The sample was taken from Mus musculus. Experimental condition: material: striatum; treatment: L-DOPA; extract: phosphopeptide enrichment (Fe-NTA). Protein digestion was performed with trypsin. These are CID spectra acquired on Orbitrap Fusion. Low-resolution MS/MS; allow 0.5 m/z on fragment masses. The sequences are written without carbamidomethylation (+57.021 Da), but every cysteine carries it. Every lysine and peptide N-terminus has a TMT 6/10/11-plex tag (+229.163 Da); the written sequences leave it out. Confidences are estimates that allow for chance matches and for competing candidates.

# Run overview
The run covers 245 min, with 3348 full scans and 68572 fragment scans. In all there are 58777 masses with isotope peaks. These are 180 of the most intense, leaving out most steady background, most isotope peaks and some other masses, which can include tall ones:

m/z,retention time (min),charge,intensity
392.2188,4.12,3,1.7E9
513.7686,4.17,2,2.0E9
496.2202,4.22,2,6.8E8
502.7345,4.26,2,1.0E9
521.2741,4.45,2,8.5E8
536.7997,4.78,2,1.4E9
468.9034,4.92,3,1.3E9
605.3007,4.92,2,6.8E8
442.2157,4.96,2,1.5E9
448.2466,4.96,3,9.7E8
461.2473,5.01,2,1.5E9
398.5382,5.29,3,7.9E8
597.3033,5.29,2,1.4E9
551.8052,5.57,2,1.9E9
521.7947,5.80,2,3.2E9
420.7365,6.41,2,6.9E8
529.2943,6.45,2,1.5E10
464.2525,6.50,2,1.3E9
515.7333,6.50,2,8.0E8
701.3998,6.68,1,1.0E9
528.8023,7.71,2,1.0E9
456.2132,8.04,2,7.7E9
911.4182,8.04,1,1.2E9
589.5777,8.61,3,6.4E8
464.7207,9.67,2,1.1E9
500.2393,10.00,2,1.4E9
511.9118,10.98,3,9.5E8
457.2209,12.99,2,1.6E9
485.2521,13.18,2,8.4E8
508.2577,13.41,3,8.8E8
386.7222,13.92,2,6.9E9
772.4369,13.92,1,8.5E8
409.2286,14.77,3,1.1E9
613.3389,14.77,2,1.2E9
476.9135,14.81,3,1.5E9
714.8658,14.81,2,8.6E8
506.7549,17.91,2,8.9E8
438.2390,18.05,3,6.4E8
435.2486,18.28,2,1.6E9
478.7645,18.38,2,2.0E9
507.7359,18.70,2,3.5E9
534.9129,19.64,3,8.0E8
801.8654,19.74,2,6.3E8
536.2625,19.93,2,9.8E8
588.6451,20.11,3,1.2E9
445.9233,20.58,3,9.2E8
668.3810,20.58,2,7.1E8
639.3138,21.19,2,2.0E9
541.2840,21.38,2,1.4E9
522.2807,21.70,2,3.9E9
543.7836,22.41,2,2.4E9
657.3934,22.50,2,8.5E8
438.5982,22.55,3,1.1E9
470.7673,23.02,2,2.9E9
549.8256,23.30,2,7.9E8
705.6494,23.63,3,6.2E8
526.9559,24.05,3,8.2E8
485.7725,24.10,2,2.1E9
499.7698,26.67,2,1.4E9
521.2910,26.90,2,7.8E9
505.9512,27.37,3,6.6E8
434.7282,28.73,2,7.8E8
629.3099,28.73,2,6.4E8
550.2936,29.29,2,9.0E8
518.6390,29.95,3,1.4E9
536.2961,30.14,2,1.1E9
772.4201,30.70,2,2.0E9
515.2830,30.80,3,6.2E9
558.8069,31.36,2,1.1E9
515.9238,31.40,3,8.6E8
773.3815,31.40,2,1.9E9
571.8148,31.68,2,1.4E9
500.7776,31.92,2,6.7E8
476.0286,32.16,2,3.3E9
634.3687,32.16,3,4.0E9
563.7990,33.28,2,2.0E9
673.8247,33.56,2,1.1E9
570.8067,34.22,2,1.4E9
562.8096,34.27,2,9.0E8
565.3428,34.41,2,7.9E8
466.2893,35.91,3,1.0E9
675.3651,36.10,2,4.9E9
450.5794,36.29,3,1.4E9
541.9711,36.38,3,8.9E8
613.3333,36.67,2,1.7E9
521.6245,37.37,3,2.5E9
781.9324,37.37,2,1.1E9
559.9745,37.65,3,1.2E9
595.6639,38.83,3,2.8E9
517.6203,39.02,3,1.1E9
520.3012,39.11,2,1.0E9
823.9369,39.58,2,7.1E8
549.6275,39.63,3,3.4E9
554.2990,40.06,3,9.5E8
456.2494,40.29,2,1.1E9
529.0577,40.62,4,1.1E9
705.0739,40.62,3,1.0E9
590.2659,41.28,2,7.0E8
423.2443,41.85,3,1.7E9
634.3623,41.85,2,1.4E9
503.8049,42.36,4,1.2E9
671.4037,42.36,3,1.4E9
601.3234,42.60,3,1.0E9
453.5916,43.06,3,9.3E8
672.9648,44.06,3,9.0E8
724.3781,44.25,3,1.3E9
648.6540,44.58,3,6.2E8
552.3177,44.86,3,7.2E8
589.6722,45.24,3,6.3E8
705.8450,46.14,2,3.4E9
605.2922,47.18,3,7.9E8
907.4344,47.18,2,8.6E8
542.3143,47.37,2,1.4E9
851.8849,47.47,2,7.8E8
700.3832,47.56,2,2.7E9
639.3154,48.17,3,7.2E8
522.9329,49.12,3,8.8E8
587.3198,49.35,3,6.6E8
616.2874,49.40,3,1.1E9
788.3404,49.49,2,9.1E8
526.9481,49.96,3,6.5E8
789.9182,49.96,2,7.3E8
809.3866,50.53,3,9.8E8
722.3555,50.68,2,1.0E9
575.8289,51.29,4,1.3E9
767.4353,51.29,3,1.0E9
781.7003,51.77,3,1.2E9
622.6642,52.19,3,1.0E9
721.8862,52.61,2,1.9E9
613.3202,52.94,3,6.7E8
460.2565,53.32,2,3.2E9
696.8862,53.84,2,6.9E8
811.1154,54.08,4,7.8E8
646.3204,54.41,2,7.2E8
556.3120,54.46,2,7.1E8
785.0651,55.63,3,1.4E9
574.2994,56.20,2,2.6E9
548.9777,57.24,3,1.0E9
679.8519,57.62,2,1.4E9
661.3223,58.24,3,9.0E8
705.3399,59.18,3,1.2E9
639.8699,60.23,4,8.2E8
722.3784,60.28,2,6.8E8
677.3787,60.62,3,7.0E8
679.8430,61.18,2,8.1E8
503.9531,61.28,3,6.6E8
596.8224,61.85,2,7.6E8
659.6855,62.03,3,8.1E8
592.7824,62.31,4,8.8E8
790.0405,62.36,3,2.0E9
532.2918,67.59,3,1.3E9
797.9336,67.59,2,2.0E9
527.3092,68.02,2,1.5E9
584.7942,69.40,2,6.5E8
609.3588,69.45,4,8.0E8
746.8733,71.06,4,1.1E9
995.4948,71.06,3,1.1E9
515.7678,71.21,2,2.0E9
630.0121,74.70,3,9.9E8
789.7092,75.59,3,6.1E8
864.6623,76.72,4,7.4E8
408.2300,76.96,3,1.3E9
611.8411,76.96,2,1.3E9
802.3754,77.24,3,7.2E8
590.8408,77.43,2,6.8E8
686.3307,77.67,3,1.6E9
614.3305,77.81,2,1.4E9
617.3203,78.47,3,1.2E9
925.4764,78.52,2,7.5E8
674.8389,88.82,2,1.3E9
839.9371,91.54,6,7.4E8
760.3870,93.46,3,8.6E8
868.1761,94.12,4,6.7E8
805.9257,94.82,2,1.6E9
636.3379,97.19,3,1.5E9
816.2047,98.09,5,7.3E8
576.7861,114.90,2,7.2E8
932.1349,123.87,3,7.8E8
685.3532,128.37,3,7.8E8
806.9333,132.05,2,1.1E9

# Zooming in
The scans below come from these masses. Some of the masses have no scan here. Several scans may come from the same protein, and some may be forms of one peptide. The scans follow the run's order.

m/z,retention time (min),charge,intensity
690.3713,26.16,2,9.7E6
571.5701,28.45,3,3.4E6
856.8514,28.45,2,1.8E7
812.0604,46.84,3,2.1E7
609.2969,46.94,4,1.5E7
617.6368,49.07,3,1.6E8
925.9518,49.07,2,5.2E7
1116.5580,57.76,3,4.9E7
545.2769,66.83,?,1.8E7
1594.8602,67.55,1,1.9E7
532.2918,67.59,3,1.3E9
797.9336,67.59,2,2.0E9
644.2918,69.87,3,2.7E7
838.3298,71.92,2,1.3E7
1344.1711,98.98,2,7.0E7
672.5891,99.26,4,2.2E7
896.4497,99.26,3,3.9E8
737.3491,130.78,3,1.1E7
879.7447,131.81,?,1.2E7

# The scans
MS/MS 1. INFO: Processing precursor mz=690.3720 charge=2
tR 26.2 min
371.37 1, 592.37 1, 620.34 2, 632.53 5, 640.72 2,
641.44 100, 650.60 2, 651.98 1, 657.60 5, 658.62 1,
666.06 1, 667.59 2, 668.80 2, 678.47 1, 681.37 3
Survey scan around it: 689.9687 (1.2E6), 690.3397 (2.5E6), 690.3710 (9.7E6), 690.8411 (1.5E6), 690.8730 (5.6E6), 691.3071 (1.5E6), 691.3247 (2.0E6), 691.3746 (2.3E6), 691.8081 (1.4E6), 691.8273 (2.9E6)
Leading candidate: RISQS(ph)QPVR
Confidence in the match: about even, 45%
Lower-ranked matches: RIS(ph)QSQPVR (about even, 45%)
The fragments leave the site open.
Source protein: E3 ubiquitin-protein ligase UBR5 (Ubr5, Q80TP3)
Labelled peaks for the first candidate: 641.44 prec-H3PO4++, 681.37 prec-H2O++

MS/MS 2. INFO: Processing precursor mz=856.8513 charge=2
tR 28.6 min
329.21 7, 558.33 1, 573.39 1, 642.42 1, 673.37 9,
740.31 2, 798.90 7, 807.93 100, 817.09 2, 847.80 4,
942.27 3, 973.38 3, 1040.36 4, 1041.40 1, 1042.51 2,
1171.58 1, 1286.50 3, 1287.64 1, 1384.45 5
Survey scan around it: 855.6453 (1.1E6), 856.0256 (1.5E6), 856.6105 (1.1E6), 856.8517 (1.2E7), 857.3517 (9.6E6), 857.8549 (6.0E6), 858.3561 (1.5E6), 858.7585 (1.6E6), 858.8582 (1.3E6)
Leading candidate: AQEDGQDS(ph)EDGPR
Confidence in the match: almost certain, 99%
Source protein: Hepatoma-derived growth factor-related protein 2 (Hdgfl2, Q3UMU9)
Labelled peaks: 807.93 prec-H3PO4++, 673.37 b4, 329.21 y3, 1384.45 b10, 847.80 prec-H2O++, 1040.36 y9, 1286.50 b10-H3PO4, 973.38 b7, 942.27 y9-H3PO4, 1042.51 b8-H3PO4, 740.31 y6, 558.33 b3, 573.39 y5, 1287.64 b10-H3PO4 isotope, 642.42 y6-H3PO4, 1171.58 b9-H3PO4, 1041.40 y9 isotope

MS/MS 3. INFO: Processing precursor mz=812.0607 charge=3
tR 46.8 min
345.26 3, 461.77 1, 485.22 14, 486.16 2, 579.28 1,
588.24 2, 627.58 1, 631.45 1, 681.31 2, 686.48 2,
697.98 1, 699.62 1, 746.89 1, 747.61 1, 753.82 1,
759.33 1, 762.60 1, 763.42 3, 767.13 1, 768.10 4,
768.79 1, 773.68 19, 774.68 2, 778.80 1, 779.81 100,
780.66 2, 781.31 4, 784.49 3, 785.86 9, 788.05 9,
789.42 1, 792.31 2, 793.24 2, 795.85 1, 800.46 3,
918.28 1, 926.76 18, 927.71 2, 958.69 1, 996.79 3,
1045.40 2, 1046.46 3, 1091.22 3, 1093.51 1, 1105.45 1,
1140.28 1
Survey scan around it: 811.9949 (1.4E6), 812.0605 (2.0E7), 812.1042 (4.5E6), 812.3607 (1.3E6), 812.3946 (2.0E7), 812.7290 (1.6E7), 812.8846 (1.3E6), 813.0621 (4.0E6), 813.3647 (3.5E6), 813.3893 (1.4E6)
Leading candidate: DAS(ph)PGRGSHSQSSSPGALTLGR
Confidence in the match: highly likely, 85%
Source protein: Synapsin-1 (Syn1, O88935)
Labelled peaks: 779.81 prec-H3PO4+++, 773.68 b13-H2O++, 926.76 y19++, 485.22 b3-H3PO4, 784.49 y8, 486.16 b3-H3PO4 isotope

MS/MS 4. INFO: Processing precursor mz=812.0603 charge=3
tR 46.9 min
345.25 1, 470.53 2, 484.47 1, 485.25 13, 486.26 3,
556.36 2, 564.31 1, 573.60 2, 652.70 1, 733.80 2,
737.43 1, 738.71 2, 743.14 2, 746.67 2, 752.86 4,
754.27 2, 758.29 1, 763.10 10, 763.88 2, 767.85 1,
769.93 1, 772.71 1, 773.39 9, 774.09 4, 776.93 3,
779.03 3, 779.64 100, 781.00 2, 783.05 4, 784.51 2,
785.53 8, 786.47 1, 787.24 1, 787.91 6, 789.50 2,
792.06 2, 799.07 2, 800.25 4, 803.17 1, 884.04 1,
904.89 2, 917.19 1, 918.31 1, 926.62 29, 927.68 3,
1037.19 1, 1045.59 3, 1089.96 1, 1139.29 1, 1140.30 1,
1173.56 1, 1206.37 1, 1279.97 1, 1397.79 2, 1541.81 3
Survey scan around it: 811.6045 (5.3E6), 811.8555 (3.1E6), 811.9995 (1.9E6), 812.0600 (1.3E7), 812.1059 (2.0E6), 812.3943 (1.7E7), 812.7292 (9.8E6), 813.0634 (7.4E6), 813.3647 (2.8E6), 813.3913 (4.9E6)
Leading candidate: DAS(ph)PGRGSHSQSSSPGALTLGR
Confidence in the match: almost certain, 99%
Source protein: Synapsin-1 (Syn1, O88935)
Labelled peaks: 779.64 prec-H3PO4+++, 926.62 y19++, 485.25 b3-H3PO4, 773.39 b13-H2O++, 776.93 b14-H3PO4++, 486.26 b3-H3PO4 isotope, 1541.81 y16, 738.71 b12++, 470.53 b8-H3PO4++, 743.14 y15++

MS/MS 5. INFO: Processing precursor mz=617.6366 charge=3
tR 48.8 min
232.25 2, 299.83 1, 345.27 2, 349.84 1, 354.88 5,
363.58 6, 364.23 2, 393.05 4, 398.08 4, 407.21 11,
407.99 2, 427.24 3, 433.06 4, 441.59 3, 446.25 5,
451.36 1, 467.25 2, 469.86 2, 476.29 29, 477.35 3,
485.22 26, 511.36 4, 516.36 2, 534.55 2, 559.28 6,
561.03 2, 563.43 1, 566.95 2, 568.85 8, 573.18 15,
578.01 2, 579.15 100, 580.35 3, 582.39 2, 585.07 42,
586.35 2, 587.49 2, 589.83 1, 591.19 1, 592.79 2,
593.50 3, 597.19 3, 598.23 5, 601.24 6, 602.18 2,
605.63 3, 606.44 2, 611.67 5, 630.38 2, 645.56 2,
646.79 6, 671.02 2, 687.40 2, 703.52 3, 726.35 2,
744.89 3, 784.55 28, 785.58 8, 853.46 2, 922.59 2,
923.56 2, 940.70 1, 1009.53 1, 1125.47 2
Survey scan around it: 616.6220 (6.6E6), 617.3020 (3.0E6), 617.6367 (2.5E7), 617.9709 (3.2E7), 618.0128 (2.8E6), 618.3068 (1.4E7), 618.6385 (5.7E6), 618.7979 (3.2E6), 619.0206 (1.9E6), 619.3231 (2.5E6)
Leading candidate: GSHSQSSS(ph)PGALTLGR
Confidence in the match: highly likely, 85%
Lower-ranked matches: GSHSQSS(ph)SPGALTLGR (less likely, 10%)
The fragments leave the site open.
Source protein: Synapsin-1 (Syn1, O88935)
Labelled peaks for the first candidate: 585.07 prec-H3PO4+++, 476.29 y9++, 784.55 y8, 485.22 b8-H3PO4++, 407.21 b6++, 785.58 y8 isotope, 559.28 y5, 646.79 b11++, 446.25 y4, 511.36 b3, 703.52 b12++, 427.24 y9-H3PO4++, 687.40 y7, 1125.47 y11, 630.38 y6, 853.46 y9-H3PO4

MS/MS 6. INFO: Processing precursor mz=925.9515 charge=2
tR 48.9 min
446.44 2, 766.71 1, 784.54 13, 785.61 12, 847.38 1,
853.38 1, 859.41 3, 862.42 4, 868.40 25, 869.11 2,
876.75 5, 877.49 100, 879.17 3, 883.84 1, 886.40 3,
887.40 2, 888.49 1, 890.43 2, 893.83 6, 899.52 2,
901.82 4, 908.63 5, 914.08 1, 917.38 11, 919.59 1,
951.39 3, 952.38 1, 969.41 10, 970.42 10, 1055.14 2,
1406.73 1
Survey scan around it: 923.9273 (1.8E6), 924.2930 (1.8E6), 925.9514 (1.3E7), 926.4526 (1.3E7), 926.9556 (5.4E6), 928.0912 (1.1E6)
Leading candidate: GSHSQSSS(ph)PGALTLGR
Confidence in the match: about even, 55%
Source protein: Synapsin-1 (Syn1, O88935), if the peptide is right
Labelled peaks: 784.54 y8, 969.41 b8-H3PO4, 951.39 y9, 952.38 y9 isotope

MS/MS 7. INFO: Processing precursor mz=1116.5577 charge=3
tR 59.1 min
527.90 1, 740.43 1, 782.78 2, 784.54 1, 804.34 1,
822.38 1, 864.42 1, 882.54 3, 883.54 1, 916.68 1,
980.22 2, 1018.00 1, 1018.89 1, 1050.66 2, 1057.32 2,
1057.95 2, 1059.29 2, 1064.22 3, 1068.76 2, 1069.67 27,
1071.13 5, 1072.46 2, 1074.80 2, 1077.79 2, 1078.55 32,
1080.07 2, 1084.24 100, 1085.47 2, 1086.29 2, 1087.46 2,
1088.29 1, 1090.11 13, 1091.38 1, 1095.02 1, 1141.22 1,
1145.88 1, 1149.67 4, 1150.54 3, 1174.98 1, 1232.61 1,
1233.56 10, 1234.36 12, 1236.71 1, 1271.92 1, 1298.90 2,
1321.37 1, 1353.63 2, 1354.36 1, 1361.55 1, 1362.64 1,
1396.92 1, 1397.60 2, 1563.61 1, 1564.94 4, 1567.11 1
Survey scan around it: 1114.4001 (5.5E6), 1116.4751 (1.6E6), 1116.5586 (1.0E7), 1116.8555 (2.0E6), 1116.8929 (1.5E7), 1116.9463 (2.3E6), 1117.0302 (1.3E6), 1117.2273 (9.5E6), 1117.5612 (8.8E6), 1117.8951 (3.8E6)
Leading candidate: QTS(ph)QQPAGPPAQQRPPPQGGPPQPGPGPQR
Confidence in the match: more likely than not, 65%
Lower-ranked matches: QT(ph)SQQPAGPPAQQRPPPQGGPPQPGPGPQR (less likely, 25%)
The fragments leave the site open.
Source protein: Synapsin-1 (Syn1, O88935)
Labelled peaks for the first candidate: 1084.24 prec-H3PO4+++, 1069.67 y11-H2O, 1233.56 y25++, 1149.67 y23++, 882.54 b5, 1087.46 y11, 1088.29 y11 isotope, 883.54 b5 isotope

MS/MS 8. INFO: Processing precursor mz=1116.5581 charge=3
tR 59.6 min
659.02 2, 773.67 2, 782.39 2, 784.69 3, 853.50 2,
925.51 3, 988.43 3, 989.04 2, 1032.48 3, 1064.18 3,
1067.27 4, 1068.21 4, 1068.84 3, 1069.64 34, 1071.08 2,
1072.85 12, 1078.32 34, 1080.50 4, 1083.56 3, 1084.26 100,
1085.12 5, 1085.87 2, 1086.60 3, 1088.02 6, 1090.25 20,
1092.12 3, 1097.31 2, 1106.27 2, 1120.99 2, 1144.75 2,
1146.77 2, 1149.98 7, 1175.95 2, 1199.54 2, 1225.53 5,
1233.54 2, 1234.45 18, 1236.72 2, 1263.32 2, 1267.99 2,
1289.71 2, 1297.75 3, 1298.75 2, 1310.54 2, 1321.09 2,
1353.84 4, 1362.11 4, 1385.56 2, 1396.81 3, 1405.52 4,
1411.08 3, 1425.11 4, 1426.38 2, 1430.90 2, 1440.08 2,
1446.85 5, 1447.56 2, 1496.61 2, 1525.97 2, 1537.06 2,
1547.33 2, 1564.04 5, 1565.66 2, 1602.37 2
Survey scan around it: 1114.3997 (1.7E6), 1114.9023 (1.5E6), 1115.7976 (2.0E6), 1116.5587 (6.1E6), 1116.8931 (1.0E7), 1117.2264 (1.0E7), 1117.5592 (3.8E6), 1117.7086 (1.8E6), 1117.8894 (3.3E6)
Leading candidate: QTS(ph)QQPAGPPAQQRPPPQGGPPQPGPGPQR
Confidence in the match: about even, 50%
Lower-ranked matches: QT(ph)SQQPAGPPAQQRPPPQGGPPQPGPGPQR (about even, 40%)
The fragments leave the site open.
Source protein: Synapsin-1 (Syn1, O88935)
Labelled peaks for the first candidate: 1084.26 prec-H3PO4+++, 1069.64 y11-H2O, 1090.25 b8-NH3, 1072.85 y21++, 1297.75 y26++, 988.43 y19++, 1032.48 b7-H2O, 1120.99 y22++, 1144.75 y12

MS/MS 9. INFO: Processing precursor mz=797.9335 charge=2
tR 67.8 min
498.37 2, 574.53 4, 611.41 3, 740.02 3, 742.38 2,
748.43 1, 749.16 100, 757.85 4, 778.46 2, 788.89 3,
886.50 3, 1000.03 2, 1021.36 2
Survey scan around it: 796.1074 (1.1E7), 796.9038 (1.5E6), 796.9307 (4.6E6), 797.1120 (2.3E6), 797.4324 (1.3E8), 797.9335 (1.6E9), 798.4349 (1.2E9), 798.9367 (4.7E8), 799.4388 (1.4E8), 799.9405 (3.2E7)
Leading candidate: QAS(ph)ISGPAPTK
Confidence in the match: highly likely, 90%
Source protein: Synapsin-1 (Syn1, O88935)
Labelled peaks: 749.16 prec-H3PO4++, 574.53 y3, 611.41 b4-H3PO4, 788.89 prec-H2O++, 886.50 y7, 742.38 y5, 498.37 b3-H3PO4

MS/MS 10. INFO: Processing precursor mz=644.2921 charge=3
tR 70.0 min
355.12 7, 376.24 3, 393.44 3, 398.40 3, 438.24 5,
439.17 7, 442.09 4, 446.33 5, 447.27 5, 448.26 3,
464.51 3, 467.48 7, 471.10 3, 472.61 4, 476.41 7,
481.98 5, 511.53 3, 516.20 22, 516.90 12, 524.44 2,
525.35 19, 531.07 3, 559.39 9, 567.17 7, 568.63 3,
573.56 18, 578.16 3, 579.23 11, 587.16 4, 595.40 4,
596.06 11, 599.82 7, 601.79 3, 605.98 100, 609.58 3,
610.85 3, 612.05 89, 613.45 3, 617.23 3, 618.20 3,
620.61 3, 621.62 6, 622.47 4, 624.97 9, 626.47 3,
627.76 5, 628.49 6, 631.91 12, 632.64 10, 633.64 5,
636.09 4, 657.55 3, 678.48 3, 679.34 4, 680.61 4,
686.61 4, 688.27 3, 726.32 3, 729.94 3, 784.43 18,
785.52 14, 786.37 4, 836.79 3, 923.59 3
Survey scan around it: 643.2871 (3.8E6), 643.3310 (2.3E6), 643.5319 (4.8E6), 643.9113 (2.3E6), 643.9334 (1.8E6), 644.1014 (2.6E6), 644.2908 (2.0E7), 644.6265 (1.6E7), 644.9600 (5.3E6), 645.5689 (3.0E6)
Leading candidate: GSHSQS(ph)SS(ph)PGALTLGR
Confidence in the match: about even, 45%
Lower-ranked matches: GSHS(ph)QSSS(ph)PGALTLGR (less likely, 20%); GS(ph)HSQSSS(ph)PGALTLGR (less likely, 10%); GSHSQS(ph)S(ph)SPGALTLGR (less likely, 10%)
The fragments leave the site open.
Source protein: Synapsin-1 (Syn1, O88935), if the peptide is right
Labelled peaks for the first candidate: 612.05 prec-H3PO4+++, 525.35 b8-H3PO4++, 784.43 y8, 559.39 y5, 446.33 y4, 726.32 b5

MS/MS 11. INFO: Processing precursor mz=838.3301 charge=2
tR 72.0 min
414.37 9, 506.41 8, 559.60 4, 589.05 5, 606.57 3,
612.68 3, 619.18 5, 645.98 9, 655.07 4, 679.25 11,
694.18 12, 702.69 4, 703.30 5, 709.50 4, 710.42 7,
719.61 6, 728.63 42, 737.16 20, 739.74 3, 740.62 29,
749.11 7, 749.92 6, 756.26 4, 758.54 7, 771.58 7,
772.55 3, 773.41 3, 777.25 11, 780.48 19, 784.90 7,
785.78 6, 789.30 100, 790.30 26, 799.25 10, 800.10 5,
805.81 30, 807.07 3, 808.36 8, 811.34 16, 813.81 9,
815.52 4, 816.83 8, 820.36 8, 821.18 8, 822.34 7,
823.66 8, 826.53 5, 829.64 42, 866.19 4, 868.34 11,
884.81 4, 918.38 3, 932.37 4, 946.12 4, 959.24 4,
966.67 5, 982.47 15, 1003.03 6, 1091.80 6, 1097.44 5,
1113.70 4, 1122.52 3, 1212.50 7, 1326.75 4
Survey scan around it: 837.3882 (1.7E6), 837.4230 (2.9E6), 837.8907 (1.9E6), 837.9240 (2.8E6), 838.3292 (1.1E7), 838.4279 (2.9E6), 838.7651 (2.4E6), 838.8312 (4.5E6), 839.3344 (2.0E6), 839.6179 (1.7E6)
Leading candidate: LAS(ph)ESANDDNEDS
Confidence in the match: highly likely, 85%
Lower-ranked matches: LASES(ph)ANDDNEDS (less likely, 15%)
The fragments leave the site open.
Source protein: Hepatoma-derived growth factor-related protein 2 (Hdgfl2, Q3UMU9)
Labelled peaks for the first candidate: 789.30 prec-H3PO4++, 829.64 prec-H2O++, 982.47 b7, 694.18 y6, 868.34 b6, 414.37 b2, 808.36 y7, 710.42 b4, 1212.50 b9, 1097.44 b8, 1326.75 b10

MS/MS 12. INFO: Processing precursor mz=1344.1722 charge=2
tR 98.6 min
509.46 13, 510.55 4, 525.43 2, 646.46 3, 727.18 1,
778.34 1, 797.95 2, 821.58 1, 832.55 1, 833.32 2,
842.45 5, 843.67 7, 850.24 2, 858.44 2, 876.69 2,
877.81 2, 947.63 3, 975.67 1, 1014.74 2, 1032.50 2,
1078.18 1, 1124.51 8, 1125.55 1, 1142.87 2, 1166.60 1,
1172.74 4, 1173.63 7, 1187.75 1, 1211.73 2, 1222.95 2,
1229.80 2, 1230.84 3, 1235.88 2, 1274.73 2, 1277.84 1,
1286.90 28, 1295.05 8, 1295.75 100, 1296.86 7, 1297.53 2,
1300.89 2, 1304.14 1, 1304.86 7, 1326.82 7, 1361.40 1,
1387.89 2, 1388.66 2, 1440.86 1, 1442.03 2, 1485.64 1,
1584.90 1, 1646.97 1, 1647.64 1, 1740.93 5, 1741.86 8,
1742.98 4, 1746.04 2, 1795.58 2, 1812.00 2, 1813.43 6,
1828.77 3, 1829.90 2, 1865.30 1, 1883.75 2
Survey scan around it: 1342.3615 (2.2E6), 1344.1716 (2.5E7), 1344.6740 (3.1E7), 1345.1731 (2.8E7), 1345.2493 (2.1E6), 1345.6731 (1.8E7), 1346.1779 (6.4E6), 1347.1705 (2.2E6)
Leading candidate: LPS(ph)PTAAPQQSASQATPVTQGQGR
Confidence in the match: highly likely, 95%
Source protein: Synapsin-1 (Syn1, O88935)
Labelled peaks: 509.46 b3-H3PO4, 1740.93 y17, 842.45 y8, 510.55 b3-H3PO4 isotope, 1172.74 b9, 947.63 b7, 646.46 y6, 876.69 b6, 858.44 b6-H2O, 1229.80 y12, 1211.73 y12-H2O, 877.81 b6 isotope, 1646.97 b15-H3PO4

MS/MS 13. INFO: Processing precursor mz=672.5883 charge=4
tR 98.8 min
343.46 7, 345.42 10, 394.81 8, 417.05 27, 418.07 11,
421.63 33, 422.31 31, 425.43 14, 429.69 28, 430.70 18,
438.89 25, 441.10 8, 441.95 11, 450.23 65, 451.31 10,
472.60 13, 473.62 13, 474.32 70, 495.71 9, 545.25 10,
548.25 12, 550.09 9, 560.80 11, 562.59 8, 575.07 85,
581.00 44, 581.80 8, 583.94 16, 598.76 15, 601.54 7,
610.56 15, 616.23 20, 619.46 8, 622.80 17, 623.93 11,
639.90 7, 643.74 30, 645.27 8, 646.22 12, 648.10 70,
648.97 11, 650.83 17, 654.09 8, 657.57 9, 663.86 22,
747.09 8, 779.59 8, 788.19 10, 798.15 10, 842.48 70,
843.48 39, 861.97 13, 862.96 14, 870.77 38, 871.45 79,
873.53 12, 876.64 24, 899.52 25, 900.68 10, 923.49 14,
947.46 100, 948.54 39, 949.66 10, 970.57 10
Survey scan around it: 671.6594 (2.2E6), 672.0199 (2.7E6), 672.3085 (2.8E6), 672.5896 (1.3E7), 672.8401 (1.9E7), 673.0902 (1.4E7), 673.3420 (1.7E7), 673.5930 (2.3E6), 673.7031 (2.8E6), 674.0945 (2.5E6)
The same neutral mass as scan 12, in a different charge state and at about the same time. The peaks in common include that scan's b6, b7, y6 and y8.
Leading candidate: LPS(ph)PTAAPQQSASQATPVTQGQGR
Confidence in the match: highly likely, 85%
Lower-ranked matches: LPSPT(ph)AAPQQSASQATPVTQGQGR (less likely, 5%)
The fragments leave the site open.
Source protein: Synapsin-1 (Syn1, O88935)
Labelled peaks for the first candidate: 947.46 b7, 648.10 prec-H3PO4++++, 842.48 y8, 843.48 y8 isotope, 948.54 b7 isotope, 870.77 y17++, 417.05 y4, 876.64 b6, 646.22 y6, 545.25 y5, 343.46 b1

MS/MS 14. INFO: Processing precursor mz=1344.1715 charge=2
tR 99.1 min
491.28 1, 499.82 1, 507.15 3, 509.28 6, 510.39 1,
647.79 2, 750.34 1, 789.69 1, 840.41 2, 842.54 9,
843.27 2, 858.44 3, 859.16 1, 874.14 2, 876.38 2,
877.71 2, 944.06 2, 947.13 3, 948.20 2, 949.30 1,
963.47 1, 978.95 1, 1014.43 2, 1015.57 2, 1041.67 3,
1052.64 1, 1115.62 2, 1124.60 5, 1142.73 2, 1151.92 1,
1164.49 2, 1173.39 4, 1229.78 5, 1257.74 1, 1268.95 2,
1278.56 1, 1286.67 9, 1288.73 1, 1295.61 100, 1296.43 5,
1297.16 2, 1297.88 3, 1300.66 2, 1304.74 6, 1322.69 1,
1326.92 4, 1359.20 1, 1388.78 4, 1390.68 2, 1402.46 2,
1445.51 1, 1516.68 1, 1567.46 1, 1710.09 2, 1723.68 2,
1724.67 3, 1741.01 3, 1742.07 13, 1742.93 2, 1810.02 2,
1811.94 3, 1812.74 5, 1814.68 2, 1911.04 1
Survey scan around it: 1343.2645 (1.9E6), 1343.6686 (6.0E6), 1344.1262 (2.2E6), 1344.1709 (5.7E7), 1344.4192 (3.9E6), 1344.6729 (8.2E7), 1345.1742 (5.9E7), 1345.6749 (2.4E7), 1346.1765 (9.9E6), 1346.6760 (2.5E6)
Same precursor as scan 12 and at about the same time. The peaks in common include scan 12's y8, y12 and y17.
Leading candidate: LPS(ph)PTAAPQQSASQATPVTQGQGR
Confidence in the match: highly likely, 90%
Source protein: Synapsin-1 (Syn1, O88935)
Labelled peaks: 1295.61 prec-H3PO4++, 842.54 y8, 509.28 b3-H3PO4, 1229.78 y12, 1173.39 y23++, 858.44 b6-H2O, 1741.01 y17, 1811.94 y18, 510.39 b3-H3PO4 isotope

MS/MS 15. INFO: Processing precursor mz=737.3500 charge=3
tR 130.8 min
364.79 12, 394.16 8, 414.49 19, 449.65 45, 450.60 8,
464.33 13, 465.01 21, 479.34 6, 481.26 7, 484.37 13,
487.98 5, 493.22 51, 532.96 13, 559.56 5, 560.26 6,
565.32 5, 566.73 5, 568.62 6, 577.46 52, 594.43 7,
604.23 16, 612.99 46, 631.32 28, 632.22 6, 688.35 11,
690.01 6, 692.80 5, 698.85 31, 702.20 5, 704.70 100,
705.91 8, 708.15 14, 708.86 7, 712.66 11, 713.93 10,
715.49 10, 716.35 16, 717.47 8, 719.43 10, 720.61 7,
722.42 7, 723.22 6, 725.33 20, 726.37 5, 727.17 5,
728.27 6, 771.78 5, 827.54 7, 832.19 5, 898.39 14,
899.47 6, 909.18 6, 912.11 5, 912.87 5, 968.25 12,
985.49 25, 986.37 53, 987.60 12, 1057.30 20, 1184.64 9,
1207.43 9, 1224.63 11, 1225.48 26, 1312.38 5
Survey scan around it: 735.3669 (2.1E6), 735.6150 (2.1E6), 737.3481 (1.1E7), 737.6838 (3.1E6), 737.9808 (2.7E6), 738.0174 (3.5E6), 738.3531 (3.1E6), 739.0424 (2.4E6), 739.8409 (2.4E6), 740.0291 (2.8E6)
Leading candidate: ASTAAPVASPAAPS(ph)PGSSGGGGF
Confidence in the match: more likely than not, 80%
Lower-ranked matches: ASTAAPVASPAAPSPGS(ph)SGGGGF (less likely, 10%)
The fragments leave the site open.
Source protein: Synapsin-1 (Syn1, O88935)
Labelled peaks for the first candidate: 704.70 prec-H3PO4+++, 986.37 y11, 577.46 b11++, 493.22 b9++, 612.99 b12++, 449.65 b8++, 631.32 b5, 1225.48 y14, 985.49 b9, 1057.30 y12, 898.39 b8, 364.79 b6++, 1224.63 b12, 1207.43 y14-H2O, 394.16 y5, 481.26 y6, 827.54 b7, 632.22 b5 isotope, 728.27 b6, 899.47 b8 isotope, 560.26 b4, 1312.38 y15

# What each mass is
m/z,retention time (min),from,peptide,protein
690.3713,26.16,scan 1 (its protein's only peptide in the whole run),RISQS(ph)QPVR (site uncertain),Ubr5 (rests on one peptide)
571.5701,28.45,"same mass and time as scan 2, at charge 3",AQEDGQDS(ph)EDGPR,Hdgfl2
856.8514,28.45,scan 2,AQEDGQDS(ph)EDGPR,Hdgfl2
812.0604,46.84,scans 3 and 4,DAS(ph)PGRGSHSQSSSPGALTLGR,Syn1
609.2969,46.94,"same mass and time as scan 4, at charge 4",DAS(ph)PGRGSHSQSSSPGALTLGR,Syn1
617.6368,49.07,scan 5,GSHSQSSS(ph)PGALTLGR (site uncertain),Syn1
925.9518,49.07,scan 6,GSHSQSSS(ph)PGALTLGR (uncertain),"Syn1, if the peptide is right"
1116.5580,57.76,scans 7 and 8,QTS(ph)QQPAGPPAQQRPPPQGGPPQPGPGPQR (site uncertain),Syn1
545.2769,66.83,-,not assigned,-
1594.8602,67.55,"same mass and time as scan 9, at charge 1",QAS(ph)ISGPAPTK,Syn1
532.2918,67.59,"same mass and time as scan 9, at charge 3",QAS(ph)ISGPAPTK,Syn1
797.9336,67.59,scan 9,QAS(ph)ISGPAPTK,Syn1
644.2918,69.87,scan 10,GSHSQS(ph)SS(ph)PGALTLGR (only a guess),"Syn1, if the peptide is right"
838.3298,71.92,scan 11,LAS(ph)ESANDDNEDS (site uncertain),Hdgfl2
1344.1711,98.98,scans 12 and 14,LPS(ph)PTAAPQQSASQATPVTQGQGR,Syn1
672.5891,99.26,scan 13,LPS(ph)PTAAPQQSASQATPVTQGQGR (site uncertain),Syn1
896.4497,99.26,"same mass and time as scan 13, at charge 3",LPS(ph)PTAAPQQSASQATPVTQGQGR (site uncertain),Syn1
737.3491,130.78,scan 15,ASTAAPVASPAAPS(ph)PGSSGGGGF (site uncertain),Syn1
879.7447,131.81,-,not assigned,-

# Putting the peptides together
- Scans 2 and 11: 2 peptides of Hepatoma-derived growth factor-related protein 2 (Hdgfl2, Q3UMU9). These scans cover residues 613-625 and 657-669 of its 669 residues.
- Scans 3, 4, 5, 7, 8, 9, 12, 13, 14 and 15: 6 peptides of Synapsin-1 (Syn1, O88935). These scans cover residues 54-76, 425-476, 508-531 and 566-576 of its 706 residues. Scans 6 and 10 may belong here too.